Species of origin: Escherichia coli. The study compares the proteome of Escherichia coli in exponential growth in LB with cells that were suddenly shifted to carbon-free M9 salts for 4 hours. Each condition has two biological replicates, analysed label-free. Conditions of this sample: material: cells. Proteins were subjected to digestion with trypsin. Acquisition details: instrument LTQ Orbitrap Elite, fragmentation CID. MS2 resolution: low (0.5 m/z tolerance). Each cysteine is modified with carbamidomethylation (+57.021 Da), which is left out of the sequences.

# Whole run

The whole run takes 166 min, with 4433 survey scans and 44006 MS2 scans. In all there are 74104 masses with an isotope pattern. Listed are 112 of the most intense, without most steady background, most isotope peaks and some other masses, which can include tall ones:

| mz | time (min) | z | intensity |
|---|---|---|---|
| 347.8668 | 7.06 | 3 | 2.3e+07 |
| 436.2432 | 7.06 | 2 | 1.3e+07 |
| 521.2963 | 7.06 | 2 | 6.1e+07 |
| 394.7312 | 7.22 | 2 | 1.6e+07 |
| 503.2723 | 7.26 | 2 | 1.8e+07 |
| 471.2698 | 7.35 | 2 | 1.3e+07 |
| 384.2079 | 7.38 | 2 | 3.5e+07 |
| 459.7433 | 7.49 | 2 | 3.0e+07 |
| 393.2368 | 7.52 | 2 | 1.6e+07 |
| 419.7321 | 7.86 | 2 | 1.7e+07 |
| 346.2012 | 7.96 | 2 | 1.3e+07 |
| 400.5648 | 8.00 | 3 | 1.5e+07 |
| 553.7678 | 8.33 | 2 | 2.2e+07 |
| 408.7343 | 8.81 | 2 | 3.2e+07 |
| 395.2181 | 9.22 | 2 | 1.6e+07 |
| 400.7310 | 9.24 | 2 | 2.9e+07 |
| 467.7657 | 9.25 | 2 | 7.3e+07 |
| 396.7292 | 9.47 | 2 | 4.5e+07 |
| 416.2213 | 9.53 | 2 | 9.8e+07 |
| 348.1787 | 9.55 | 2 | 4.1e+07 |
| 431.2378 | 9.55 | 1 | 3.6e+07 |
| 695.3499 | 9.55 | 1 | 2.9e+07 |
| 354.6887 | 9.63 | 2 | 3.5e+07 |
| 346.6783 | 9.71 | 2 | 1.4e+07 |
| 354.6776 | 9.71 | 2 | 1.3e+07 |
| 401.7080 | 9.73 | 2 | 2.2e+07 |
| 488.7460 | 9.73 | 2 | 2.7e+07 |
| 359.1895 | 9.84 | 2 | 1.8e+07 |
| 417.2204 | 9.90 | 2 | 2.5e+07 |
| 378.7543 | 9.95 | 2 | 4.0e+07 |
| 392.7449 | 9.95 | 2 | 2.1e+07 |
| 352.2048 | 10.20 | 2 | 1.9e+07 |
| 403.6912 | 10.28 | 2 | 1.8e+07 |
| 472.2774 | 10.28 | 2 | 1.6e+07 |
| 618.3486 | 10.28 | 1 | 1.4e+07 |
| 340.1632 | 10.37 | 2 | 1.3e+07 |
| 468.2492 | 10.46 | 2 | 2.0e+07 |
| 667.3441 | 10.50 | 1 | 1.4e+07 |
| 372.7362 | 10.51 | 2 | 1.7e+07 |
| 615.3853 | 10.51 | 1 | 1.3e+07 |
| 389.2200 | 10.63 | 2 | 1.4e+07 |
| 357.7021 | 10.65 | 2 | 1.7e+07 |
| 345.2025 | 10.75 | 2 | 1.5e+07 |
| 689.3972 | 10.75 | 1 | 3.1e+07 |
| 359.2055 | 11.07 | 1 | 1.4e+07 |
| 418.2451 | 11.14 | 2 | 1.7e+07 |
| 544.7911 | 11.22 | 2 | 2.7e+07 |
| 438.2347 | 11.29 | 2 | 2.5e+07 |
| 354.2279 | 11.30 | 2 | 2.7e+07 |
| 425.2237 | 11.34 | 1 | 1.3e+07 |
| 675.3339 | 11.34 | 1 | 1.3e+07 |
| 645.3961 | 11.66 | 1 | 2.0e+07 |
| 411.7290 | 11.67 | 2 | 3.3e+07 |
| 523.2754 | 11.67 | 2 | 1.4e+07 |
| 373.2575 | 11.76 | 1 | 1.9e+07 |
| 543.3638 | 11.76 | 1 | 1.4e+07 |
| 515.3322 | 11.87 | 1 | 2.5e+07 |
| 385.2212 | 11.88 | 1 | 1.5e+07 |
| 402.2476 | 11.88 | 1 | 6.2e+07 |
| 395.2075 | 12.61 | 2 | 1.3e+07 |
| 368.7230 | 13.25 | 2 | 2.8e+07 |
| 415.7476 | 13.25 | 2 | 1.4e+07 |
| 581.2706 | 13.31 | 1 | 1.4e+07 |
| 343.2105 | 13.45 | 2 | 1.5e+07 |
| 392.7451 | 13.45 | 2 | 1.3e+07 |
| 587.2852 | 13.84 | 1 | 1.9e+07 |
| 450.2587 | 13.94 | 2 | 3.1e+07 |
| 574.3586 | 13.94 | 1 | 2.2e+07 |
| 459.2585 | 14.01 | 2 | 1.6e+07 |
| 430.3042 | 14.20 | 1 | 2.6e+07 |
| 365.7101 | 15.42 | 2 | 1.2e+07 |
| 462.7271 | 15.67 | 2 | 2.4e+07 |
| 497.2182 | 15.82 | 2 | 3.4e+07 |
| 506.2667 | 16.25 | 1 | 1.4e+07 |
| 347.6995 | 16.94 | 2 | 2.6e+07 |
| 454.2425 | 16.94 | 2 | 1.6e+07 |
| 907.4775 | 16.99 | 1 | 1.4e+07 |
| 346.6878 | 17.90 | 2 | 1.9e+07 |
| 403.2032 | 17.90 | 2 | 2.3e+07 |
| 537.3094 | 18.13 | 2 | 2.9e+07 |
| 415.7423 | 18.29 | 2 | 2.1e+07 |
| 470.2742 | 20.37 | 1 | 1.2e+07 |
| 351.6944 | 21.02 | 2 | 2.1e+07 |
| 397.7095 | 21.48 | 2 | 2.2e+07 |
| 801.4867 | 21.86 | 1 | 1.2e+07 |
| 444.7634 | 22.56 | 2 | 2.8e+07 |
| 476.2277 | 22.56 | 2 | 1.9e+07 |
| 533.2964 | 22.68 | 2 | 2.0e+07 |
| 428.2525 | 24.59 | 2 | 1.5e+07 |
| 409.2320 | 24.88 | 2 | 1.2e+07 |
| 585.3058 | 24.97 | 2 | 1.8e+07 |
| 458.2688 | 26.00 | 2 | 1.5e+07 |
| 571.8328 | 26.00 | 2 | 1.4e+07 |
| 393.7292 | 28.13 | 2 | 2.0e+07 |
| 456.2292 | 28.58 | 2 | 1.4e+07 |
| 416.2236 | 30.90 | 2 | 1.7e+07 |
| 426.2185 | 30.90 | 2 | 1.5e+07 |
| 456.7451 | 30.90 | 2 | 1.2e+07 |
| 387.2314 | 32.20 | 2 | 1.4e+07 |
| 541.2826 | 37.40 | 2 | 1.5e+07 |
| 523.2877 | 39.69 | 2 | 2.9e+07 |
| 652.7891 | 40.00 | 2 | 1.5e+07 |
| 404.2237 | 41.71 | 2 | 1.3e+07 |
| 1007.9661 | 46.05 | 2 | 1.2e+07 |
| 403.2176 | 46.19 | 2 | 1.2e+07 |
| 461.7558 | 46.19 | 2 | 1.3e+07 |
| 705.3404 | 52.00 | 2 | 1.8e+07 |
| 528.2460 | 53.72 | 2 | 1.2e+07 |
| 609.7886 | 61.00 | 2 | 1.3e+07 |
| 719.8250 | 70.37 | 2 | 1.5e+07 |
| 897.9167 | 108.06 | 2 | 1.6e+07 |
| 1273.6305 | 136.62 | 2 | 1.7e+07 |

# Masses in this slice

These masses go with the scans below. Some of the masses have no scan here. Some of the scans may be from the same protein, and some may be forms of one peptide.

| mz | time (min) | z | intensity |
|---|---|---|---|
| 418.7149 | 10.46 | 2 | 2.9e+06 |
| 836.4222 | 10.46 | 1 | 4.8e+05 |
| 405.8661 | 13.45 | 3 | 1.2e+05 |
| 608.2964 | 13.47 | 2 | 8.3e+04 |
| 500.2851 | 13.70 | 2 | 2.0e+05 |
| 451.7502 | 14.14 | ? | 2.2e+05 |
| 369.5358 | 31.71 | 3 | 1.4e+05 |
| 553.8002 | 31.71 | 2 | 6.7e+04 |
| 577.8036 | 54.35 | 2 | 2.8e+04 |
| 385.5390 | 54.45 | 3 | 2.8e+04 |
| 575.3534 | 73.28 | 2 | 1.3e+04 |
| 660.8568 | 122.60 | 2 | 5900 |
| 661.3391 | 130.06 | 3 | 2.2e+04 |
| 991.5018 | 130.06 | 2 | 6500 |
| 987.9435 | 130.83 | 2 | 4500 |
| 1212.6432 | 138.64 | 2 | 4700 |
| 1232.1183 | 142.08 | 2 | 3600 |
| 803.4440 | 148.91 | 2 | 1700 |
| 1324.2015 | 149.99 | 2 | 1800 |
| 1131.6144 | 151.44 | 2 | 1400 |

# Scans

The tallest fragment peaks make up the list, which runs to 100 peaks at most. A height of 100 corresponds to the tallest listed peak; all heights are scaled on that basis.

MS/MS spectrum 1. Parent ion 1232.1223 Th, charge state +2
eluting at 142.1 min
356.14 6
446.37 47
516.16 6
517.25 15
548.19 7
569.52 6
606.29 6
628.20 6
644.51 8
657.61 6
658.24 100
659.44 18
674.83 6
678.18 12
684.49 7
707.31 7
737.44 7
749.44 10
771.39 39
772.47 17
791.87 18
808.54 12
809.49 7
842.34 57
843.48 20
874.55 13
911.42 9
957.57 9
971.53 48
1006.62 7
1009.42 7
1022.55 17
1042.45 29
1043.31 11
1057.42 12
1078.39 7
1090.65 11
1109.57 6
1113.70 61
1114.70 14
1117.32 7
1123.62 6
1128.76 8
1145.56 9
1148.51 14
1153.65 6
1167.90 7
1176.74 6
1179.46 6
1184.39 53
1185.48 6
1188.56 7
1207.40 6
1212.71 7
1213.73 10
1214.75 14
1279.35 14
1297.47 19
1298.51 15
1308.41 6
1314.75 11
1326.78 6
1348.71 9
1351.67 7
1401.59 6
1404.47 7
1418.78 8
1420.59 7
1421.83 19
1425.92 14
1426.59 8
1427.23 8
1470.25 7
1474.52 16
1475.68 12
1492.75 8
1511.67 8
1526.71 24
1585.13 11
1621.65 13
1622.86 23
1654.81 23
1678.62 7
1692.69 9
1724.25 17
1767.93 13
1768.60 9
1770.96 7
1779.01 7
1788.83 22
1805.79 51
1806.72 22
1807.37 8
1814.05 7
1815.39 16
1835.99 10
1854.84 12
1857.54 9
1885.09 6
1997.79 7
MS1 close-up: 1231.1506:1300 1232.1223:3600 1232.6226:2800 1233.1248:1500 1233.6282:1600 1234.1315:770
Ions assigned: 446.37 = y4 | 658.24 = y6 | 771.39 = y7 | 842.34 = y8 | 971.53 = y9 | 1042.45 = y10 | 1113.70 = y11 | 1184.39 = y12 | 1297.47 = y13 | 1425.92 = y14 | 1526.71 = y15 | 1654.81 = y16 | 1767.93 = y17 | 1854.84 = y18 | 1279.35 = b11 | 1421.83 = b13 | 1492.75 = b14 | 1621.65 = b15 | 1692.69 = b16 | 1805.79 = b17 | 678.18 = b6-H2O | 1148.51 = b10-H2O | 1404.47 = b13-NH3 | 1474.52 = b14-H2O | 1788.83 = b17-NH3 | 772.47 = y7 isotope | 843.48 = y8 isotope | 1043.31 = y10 isotope | 1114.70 = y11 isotope | 1185.48 = y12 isotope | 1298.51 = y13 isotope | 1806.72 = b17 isotope
Leading candidate: ACFTESIQTQIAAAEALPDAISR [confident]

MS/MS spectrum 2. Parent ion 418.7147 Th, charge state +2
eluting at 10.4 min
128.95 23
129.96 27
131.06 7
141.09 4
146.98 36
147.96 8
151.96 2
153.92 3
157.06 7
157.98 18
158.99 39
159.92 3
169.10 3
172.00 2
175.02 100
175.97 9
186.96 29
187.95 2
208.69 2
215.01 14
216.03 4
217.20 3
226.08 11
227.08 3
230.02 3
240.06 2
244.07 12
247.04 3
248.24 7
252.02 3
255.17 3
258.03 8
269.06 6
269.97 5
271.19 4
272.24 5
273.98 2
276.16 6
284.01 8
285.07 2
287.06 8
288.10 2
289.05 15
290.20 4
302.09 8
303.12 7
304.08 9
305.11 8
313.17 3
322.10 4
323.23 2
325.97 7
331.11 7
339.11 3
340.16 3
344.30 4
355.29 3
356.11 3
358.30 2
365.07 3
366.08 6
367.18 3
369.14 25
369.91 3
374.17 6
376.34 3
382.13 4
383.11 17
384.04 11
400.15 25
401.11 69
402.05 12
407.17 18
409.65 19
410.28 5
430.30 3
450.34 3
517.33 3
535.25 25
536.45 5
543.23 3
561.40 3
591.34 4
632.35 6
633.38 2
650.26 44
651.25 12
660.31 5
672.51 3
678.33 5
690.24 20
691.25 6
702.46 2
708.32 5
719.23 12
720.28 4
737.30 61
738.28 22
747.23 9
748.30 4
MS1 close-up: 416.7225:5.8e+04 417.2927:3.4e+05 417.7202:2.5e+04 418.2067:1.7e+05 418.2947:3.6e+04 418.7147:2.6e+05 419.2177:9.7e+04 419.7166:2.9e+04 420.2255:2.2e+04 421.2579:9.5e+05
Ions assigned: 146.98 = y1 | 276.16 = y2 | 407.17 = y3 | 535.25 = y4 | 650.26 = y5 | 737.30 = y6 | 369.14 = y6++ | 186.96 = b2 | 302.09 = b3 | 690.24 = b6 | 128.95 = y1-H2O | 169.10 = b2-H2O | 284.01 = b3-H2O | 543.23 = b5-H2O | 158.99 = a2 | 409.65 = precursor-H2O++ | 536.45 = y4 isotope | 651.25 = y5 isotope | 691.25 = b6 isotope | 738.28 = y6 isotope
Leading candidate: VSDKMEK [confident]

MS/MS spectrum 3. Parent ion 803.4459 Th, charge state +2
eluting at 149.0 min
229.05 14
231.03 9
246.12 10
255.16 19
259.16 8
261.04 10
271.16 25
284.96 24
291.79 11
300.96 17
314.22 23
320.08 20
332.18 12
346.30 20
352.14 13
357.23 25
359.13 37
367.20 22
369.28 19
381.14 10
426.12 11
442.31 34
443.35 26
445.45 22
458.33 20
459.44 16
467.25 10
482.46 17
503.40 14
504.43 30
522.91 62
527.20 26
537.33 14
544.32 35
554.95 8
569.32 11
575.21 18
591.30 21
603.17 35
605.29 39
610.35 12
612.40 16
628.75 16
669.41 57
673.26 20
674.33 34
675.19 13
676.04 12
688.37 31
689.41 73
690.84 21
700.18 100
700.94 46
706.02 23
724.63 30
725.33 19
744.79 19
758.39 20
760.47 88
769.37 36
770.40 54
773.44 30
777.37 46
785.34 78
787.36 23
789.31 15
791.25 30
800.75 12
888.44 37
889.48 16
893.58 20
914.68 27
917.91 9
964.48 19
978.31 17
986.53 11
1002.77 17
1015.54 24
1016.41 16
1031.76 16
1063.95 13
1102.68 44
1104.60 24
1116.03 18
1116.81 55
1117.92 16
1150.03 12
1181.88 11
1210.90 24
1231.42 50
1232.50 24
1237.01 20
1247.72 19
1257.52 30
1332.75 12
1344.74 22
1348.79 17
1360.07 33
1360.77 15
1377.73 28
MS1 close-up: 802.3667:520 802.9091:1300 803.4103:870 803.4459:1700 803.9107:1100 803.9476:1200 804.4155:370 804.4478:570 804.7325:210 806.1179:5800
Ions assigned: 261.04 = y3 | 332.18 = y4 | 445.45 = y5 | 544.32 = y6 | 700.18 = y8 | 914.68 = y10 | 1015.54 = y11 | 1116.81 = y12 | 1247.72 = y13 | 1360.77 = y14 | 246.12 = b2 | 359.13 = b3 | 591.30 = b5 | 314.22 = y4-H2O | 229.05 = b2-NH3 | 674.33 = b6-H2O | 787.36 = b7-H2O | 888.44 = b8-H2O | 777.37 = a7 | 889.48 = b8-H2O isotope | 1016.41 = y11 isotope | 1117.92 = y12 isotope
Leading candidate: MNLMTTITGVVLAGGK [confident]

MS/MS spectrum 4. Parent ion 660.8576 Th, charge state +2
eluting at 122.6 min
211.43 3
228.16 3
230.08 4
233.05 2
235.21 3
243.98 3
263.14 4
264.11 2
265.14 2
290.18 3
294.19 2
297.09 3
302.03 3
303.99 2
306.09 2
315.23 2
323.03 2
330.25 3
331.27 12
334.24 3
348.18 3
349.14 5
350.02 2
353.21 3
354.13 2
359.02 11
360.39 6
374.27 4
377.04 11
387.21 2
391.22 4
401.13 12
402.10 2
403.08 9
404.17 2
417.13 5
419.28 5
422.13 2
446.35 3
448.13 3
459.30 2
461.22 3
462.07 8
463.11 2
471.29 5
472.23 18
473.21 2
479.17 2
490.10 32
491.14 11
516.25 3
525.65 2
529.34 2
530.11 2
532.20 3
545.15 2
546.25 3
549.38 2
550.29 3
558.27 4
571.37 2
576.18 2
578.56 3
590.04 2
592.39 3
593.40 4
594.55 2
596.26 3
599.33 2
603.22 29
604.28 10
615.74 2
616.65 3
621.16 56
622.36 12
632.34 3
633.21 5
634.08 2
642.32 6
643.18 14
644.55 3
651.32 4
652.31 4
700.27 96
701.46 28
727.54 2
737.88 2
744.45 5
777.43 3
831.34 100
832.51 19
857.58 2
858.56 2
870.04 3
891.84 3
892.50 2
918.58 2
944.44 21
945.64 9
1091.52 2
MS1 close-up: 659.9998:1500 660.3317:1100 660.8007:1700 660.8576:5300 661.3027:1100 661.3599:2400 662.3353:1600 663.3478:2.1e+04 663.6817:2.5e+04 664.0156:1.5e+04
Ions assigned: 403.08 = y3 | 516.25 = y4 | 603.22 = y5 | 700.27 = y6 | 831.34 = y7 | 944.44 = y8 | 1091.52 = y9 | 230.08 = b3 | 377.04 = b4 | 490.10 = b5 | 621.16 = b6 | 359.02 = b4-H2O | 472.23 = b5-H2O | 349.14 = a4 | 462.07 = a5 | 404.17 = y3 isotope | 473.21 = b5-H2O isotope | 491.14 = b5 isotope | 604.28 = y5 isotope | 701.46 = y6 isotope | 832.51 = y7 isotope
Leading candidate: AASFIMPSIIDR [confident]

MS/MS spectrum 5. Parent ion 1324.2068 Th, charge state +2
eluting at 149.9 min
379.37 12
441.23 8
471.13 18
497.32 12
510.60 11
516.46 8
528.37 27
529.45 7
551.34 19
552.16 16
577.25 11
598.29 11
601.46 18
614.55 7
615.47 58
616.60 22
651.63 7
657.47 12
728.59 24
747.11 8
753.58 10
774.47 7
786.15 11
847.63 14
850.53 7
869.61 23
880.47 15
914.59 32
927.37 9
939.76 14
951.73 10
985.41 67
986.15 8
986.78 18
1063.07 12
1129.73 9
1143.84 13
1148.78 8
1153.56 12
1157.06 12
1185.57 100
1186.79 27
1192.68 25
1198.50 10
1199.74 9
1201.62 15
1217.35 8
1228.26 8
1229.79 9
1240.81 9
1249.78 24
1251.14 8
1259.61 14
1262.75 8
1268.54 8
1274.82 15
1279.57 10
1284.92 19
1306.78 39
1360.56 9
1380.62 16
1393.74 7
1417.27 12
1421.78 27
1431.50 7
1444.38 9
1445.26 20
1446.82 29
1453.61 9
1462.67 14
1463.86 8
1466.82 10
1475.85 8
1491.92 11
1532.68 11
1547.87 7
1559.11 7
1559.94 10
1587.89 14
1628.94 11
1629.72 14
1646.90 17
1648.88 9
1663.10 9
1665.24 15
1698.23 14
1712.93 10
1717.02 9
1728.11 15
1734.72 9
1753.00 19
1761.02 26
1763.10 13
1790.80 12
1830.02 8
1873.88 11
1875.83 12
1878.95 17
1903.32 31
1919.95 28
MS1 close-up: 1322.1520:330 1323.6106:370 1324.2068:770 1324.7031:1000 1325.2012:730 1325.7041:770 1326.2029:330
Ions assigned: 528.37 = y4 | 615.47 = y5 | 728.59 = y6 | 914.59 = y8 | 985.41 = y9 | 1185.57 = y11 | 1284.92 = y12 | 1559.94 = y14 | 1646.90 = y15 | 1761.02 = y16 | 1143.84 = y21++ | 774.47 = b7 | 1462.67 = b13 | 1663.10 = b15 | 1919.95 = b18 | 1628.94 = y15-H2O | 869.61 = b8-H2O | 1717.02 = b16-NH3 | 529.45 = y4 isotope | 616.60 = y5 isotope | 1463.86 = b13 isotope
Leading candidate: YTPLEGLINSQFVSIAGEISPQQR [probable]

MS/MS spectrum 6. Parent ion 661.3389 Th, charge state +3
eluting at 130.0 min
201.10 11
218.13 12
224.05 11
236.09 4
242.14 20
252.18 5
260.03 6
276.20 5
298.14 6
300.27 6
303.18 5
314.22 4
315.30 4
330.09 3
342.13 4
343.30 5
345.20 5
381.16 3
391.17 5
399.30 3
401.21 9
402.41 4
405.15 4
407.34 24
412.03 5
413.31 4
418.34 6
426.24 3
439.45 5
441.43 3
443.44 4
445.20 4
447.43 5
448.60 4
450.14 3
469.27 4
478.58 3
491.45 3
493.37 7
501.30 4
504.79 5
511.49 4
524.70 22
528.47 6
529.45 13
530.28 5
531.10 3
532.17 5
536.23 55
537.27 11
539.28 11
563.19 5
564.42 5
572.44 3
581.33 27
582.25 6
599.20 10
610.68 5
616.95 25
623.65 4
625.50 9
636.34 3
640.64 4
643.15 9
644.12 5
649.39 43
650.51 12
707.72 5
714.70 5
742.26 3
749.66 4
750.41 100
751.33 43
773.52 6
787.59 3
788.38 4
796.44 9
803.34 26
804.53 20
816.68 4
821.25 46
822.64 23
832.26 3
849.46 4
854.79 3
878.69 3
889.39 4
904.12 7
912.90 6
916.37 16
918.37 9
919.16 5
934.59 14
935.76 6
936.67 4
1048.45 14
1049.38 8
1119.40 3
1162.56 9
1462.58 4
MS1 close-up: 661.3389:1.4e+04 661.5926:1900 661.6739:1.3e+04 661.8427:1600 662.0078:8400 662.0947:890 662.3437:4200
Ions assigned: 407.34 = y3 | 536.23 = y4 | 649.39 = y5 | 750.41 = y6 | 934.59 = y8 | 796.44 = y14++ | 260.03 = b3 | 391.17 = b4 | 563.19 = b6 | 1048.45 = b10 | 524.70 = b10++ | 581.33 = b11++ | 616.95 = b12++ | 918.37 = b17++ | 242.14 = b3-H2O or y2-H2O | 537.27 = y4 isotope | 650.51 = y5 isotope | 751.33 = y6 isotope | 935.76 = y8 isotope | 1049.38 = b10 isotope
Leading candidate: ASTMGDREAELATLEFLK [confident]

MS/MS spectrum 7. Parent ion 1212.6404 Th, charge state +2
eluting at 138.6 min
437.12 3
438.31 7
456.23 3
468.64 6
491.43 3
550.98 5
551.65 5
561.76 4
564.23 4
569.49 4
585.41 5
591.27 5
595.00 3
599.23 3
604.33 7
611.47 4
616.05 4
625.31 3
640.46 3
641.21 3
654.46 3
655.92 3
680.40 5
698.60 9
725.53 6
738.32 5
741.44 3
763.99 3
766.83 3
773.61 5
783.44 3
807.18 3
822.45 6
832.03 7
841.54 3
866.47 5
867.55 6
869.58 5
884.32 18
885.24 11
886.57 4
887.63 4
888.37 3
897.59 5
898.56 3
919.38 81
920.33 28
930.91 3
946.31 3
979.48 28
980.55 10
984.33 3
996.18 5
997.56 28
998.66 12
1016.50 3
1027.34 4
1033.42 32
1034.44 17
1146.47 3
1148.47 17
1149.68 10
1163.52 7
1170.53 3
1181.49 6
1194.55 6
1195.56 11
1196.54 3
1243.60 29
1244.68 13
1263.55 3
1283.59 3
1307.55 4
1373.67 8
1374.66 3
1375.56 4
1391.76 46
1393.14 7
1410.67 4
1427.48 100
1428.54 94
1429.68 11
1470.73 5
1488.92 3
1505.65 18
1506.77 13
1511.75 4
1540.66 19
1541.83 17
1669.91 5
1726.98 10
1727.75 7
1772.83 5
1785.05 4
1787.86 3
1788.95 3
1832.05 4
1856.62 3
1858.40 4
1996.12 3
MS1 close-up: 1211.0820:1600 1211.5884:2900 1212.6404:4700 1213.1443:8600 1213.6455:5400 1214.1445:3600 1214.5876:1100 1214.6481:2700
Ions assigned: 822.45 = y7 | 919.38 = y8 | 1033.42 = y9 | 1146.47 = y10 | 1243.60 = y11 | 1427.48 = y13 | 1540.66 = y14 | 1669.91 = y15 | 1726.98 = y16 | 456.23 = b4 | 569.49 = b5 | 698.60 = b6 | 884.32 = b8 | 997.56 = b9 | 1181.49 = b11 | 1391.76 = b13 | 1505.65 = b14 | 564.23 = y4-NH3 | 1016.50 = y9-NH3 | 1410.67 = y13-NH3 | 438.31 = b4-H2O | 680.40 = b6-H2O | 738.32 = b7-NH3 | 866.47 = b8-H2O | 867.55 = b8-NH3 | 979.48 = b9-H2O | 1163.52 = b11-H2O | 1373.67 = b13-H2O | 885.24 = b8 isotope | 920.33 = y8 isotope | 998.66 = b9 isotope | 1034.44 = y9 isotope | 1244.68 = y11 isotope | 1428.54 = y13 isotope | 1506.77 = b14 isotope | 1541.83 = y14 isotope
Leading candidate: TIQLLEGELPSPINPPSGCVFR [confident]

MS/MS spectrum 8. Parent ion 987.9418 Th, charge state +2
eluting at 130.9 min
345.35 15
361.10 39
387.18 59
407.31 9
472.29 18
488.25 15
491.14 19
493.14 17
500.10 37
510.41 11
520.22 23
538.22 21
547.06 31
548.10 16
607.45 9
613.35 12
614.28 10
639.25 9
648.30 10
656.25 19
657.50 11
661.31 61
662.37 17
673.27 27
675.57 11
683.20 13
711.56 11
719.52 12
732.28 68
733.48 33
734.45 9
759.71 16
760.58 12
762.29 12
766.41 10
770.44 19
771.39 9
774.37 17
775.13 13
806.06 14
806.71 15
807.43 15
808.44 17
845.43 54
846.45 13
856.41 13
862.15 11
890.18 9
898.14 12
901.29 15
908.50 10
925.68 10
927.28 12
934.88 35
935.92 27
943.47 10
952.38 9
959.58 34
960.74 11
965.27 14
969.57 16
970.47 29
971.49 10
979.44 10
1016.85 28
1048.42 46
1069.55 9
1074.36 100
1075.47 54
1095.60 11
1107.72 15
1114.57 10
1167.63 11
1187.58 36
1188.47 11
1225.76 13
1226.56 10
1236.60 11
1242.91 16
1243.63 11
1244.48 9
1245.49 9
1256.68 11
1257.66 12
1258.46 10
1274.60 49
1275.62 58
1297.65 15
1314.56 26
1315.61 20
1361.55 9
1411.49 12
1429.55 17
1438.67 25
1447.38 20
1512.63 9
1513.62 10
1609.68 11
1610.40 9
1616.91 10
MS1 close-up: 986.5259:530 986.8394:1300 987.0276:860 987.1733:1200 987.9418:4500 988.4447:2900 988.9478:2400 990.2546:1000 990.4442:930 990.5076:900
Ions assigned: 361.10 = y2 | 661.31 = y5 | 732.28 = y6 | 845.43 = y7 | 959.58 = y8 | 1074.36 = y9 | 1187.58 = y10 | 1274.60 = y11 | 719.52 = y12++ | 1609.68 = y14 | 538.22 = b5 | 901.29 = b8 | 1243.63 = b11 | 1314.56 = b12 | 520.22 = b5-H2O | 683.20 = b6-H2O | 673.27 = a6 | 662.37 = y5 isotope | 846.45 = y7 isotope | 960.74 = y8 isotope | 1075.47 = y9 isotope | 1188.47 = y10 isotope | 1244.48 = b11 isotope | 1315.61 = b12 isotope
Leading candidate: YAMGDYSLDNLANGEWR [confident]

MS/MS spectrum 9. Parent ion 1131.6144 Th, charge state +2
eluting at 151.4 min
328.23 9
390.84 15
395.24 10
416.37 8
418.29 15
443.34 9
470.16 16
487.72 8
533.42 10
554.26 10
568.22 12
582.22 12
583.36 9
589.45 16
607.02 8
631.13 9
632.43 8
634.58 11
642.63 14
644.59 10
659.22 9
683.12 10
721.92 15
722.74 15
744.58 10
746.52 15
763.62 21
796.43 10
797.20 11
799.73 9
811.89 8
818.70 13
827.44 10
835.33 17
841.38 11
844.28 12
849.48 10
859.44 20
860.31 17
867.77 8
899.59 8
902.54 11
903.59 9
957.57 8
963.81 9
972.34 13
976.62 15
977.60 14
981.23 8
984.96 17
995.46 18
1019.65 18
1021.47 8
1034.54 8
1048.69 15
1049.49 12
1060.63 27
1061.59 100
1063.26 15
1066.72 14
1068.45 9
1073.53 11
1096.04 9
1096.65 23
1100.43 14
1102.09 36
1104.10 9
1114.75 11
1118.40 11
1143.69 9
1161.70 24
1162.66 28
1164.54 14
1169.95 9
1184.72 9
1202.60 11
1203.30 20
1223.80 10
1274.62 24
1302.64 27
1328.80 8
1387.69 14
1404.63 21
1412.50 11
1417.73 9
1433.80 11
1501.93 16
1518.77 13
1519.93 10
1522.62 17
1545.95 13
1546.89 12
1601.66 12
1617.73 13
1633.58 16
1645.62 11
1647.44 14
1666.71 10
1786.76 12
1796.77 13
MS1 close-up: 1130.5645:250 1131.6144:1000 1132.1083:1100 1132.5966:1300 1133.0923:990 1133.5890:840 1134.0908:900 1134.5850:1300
Ions assigned: 644.59 = y6 | 1060.63 = y10 | 1161.70 = y11 | 1274.62 = y12 | 1518.77 = y14 | 631.13 = b5 | 859.44 = b7 | 1202.60 = b10 | 1143.69 = y11-H2O | 841.38 = b7-H2O | 1601.66 = b14-NH3 | 1073.53 = a9 | 1519.93 = y14 isotope
Leading candidate: PQQNYLDELTPAFTSLLAIK [probable]

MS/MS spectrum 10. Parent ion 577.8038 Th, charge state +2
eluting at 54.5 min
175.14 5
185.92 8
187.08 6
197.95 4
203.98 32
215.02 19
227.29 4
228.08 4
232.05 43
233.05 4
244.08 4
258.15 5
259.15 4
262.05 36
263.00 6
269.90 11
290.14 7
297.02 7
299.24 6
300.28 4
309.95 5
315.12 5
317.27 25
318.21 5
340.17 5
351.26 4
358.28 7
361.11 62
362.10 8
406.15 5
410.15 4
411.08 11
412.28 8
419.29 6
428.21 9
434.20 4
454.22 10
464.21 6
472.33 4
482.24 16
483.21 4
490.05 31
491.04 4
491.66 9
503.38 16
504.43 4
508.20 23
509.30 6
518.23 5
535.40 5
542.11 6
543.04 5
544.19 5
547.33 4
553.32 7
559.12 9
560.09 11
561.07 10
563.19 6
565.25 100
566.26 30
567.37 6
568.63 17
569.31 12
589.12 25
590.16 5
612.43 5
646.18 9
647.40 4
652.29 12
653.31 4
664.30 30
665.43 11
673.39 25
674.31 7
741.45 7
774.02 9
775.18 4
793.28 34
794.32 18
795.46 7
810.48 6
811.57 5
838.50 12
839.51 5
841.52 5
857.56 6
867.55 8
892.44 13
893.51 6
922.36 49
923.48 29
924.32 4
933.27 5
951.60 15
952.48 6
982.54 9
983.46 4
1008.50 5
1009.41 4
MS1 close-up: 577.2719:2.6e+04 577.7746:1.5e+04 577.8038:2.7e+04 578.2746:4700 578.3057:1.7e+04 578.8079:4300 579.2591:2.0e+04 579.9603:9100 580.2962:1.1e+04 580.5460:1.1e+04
Ions assigned: 203.98 = y2 | 317.27 = y3 | 503.38 = y4 | 673.39 = y6 | 867.55 = y8 | 982.54 = y9 | 482.24 = b5 | 652.29 = b7 | 838.50 = b8 | 951.60 = b9 | 1008.50 = b10 | 299.24 = y3-H2O | 464.21 = b5-H2O | 483.21 = b5 isotope | 504.43 = y4 isotope | 653.31 = b7 isotope | 674.31 = y6 isotope | 839.51 = b8 isotope | 952.48 = b9 isotope | 983.46 = y9 isotope | 1009.41 = b10 isotope
Leading candidate: ATDGHVAWLGK [confident]

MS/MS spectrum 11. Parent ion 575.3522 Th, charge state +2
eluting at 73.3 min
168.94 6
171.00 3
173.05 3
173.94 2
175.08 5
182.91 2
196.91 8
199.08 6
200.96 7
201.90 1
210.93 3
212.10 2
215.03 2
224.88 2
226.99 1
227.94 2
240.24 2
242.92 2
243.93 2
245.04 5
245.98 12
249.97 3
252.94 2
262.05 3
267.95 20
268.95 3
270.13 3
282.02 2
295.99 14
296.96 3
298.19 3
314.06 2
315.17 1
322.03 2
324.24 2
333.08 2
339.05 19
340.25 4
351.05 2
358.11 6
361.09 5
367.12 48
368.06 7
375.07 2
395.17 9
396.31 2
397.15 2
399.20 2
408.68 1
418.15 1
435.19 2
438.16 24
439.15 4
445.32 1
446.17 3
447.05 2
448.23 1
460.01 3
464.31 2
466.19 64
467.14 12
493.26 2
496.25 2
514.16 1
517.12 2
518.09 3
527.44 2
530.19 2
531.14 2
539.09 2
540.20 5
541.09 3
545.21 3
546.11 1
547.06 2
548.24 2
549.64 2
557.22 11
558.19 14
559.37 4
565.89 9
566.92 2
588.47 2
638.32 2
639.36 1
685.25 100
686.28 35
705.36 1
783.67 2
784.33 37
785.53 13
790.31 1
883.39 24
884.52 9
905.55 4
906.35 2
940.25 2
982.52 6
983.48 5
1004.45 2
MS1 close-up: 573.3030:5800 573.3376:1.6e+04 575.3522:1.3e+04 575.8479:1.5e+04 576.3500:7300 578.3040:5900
Ions assigned: no assignments
Leading candidate: not identified

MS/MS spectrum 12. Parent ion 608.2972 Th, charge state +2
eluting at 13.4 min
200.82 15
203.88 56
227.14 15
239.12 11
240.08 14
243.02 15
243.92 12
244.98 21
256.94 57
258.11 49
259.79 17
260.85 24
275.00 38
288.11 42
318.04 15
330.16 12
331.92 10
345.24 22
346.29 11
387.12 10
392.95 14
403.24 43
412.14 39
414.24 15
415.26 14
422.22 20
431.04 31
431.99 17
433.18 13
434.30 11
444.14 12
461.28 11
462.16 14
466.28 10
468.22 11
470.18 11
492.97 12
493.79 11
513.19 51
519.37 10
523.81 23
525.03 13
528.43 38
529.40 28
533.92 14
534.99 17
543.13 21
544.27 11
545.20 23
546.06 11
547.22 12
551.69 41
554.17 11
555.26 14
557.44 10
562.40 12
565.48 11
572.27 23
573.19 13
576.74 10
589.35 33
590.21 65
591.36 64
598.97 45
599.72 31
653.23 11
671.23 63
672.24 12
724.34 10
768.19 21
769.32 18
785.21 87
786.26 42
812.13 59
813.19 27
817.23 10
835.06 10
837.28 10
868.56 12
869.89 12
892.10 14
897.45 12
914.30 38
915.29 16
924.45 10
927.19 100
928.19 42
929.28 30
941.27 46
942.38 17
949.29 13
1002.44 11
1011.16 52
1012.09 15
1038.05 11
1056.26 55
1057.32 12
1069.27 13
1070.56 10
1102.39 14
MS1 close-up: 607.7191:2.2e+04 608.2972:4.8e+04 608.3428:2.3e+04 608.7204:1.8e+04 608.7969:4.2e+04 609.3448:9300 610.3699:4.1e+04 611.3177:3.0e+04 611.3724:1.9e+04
Ions assigned: 275.00 = y2 | 412.14 = y3 | 513.19 = y4 | 671.23 = y6 | 785.21 = y7 | 914.30 = y8 | 1102.39 = y10 | 551.69 = y10++ | 431.04 = b4 | 545.20 = b5 | 941.27 = b9 | 1069.27 = b10 | 256.94 = y2-H2O | 653.23 = y6-H2O | 598.97 = precursor-H2O++ | 546.06 = b5 isotope | 672.24 = y6 isotope | 786.26 = y7 isotope | 915.29 = y8 isotope | 942.38 = b9 isotope
Leading candidate: IGMENGTTHQK [confident]

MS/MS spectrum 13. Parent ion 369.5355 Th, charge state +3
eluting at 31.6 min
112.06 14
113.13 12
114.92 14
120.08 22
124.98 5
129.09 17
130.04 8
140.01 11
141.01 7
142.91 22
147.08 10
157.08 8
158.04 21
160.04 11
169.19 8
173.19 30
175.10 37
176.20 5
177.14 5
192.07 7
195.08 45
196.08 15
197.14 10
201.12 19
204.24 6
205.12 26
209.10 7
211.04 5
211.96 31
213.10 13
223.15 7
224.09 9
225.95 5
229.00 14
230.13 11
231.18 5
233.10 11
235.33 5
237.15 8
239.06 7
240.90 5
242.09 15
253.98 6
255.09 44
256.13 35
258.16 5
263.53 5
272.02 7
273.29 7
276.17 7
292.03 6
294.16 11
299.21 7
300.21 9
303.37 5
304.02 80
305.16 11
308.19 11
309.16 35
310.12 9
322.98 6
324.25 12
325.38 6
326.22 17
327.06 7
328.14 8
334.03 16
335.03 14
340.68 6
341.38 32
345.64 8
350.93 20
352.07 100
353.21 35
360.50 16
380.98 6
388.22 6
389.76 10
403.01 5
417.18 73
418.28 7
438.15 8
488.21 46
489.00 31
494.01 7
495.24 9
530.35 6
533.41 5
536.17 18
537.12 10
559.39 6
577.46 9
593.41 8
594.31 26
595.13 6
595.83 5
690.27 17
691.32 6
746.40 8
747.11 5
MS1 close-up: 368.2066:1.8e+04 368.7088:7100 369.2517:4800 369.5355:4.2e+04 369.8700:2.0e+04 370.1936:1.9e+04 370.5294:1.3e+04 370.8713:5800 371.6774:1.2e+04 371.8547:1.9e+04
Ions assigned: 175.10 = y1 | 304.02 = y2 | 417.18 = y3 | 530.35 = y4 | 746.40 = y6 | 488.21 = y8++ | 233.10 = b2 | 690.27 = b6 | 158.04 = y1-NH3 | 205.12 = a2 | 418.28 = y3 isotope | 691.32 = b6 isotope
Leading candidate: MTKSELIER [confident]

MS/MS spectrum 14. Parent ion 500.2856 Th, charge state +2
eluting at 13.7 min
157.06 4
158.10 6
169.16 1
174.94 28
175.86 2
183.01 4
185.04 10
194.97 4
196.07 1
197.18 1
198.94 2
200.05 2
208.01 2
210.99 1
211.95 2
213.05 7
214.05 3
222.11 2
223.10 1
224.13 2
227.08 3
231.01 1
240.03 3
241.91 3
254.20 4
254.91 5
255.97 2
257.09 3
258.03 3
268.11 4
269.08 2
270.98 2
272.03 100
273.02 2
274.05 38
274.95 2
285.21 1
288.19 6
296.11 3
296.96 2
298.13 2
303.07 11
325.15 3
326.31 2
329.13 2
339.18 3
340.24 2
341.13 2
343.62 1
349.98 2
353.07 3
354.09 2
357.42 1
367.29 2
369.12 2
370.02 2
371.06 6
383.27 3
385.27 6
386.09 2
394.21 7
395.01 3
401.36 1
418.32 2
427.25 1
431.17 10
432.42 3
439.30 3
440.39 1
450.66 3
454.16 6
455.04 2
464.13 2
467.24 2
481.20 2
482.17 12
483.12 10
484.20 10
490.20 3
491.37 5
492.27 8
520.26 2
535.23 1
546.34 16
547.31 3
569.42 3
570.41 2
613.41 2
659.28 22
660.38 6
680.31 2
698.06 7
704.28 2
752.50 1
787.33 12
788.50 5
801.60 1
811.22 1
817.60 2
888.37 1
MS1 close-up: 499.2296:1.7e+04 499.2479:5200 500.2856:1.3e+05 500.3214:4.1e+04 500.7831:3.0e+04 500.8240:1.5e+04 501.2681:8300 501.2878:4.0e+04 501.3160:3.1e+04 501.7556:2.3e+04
Ions assigned: 174.94 = y1 | 303.07 = y2 | 546.34 = y4 | 274.05 = y4++ | 659.28 = y5 | 787.33 = y6 | 213.05 = b2 | 341.13 = b3 | 454.16 = b4 | 157.06 = y1-H2O | 158.10 = y1-NH3 | 194.97 = b2-H2O | 680.31 = b6-NH3 | 185.04 = a2 | 455.04 = b4 isotope | 547.31 = y4 isotope | 660.38 = y5 isotope | 788.50 = y6 isotope
Leading candidate: VIQLNEQR [confident]

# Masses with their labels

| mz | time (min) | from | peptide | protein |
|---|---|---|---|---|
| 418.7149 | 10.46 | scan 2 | VSDKMEK | rpsQ |
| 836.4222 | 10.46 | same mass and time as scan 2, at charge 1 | VSDKMEK | rpsQ |
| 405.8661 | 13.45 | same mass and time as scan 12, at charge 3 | IGMENGTTHQK | artJ |
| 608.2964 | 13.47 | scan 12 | IGMENGTTHQK | artJ |
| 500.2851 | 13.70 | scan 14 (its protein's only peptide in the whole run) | VIQLNEQR | Surfactin synthetase (A0A0H3JHD0) (rests on one peptide) |
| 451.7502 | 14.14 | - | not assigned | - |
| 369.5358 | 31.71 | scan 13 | MTKSELIER | ihfB |
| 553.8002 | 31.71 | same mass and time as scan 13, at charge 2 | MTKSELIER | ihfB |
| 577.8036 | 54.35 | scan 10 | ATDGHVAWLGK | oppF |
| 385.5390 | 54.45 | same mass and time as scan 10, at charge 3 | ATDGHVAWLGK | oppF |
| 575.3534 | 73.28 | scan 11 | not assigned | - |
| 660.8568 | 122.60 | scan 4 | AASFIMPSIIDR | cysG |
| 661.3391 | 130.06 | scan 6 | ASTMGDREAELATLEFLK | orn |
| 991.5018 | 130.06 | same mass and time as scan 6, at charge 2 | ASTMGDREAELATLEFLK | orn |
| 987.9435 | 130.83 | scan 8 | YAMGDYSLDNLANGEWR | rluE |
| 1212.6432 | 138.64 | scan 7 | TIQLLEGELPSPINPPSGCVFR | oppF |
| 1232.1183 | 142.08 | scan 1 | ACFTESIQTQIAAAEALPDAISR | diaA |
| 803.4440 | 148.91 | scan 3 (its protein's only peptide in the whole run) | MNLMTTITGVVLAGGK | mobA (rests on one peptide) |
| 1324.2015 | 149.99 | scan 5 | YTPLEGLINSQFVSIAGEISPQQR | sufD |
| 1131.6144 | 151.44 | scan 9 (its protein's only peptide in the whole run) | PQQNYLDELTPAFTSLLAIK | preT (rests on one peptide) |

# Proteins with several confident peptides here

- Scans 7 and 10: 2 peptides of Oligopeptide transport ATP-binding protein OppF (oppF, P77737). These scans cover residues 76-86 and 280-301 of its 334 residues.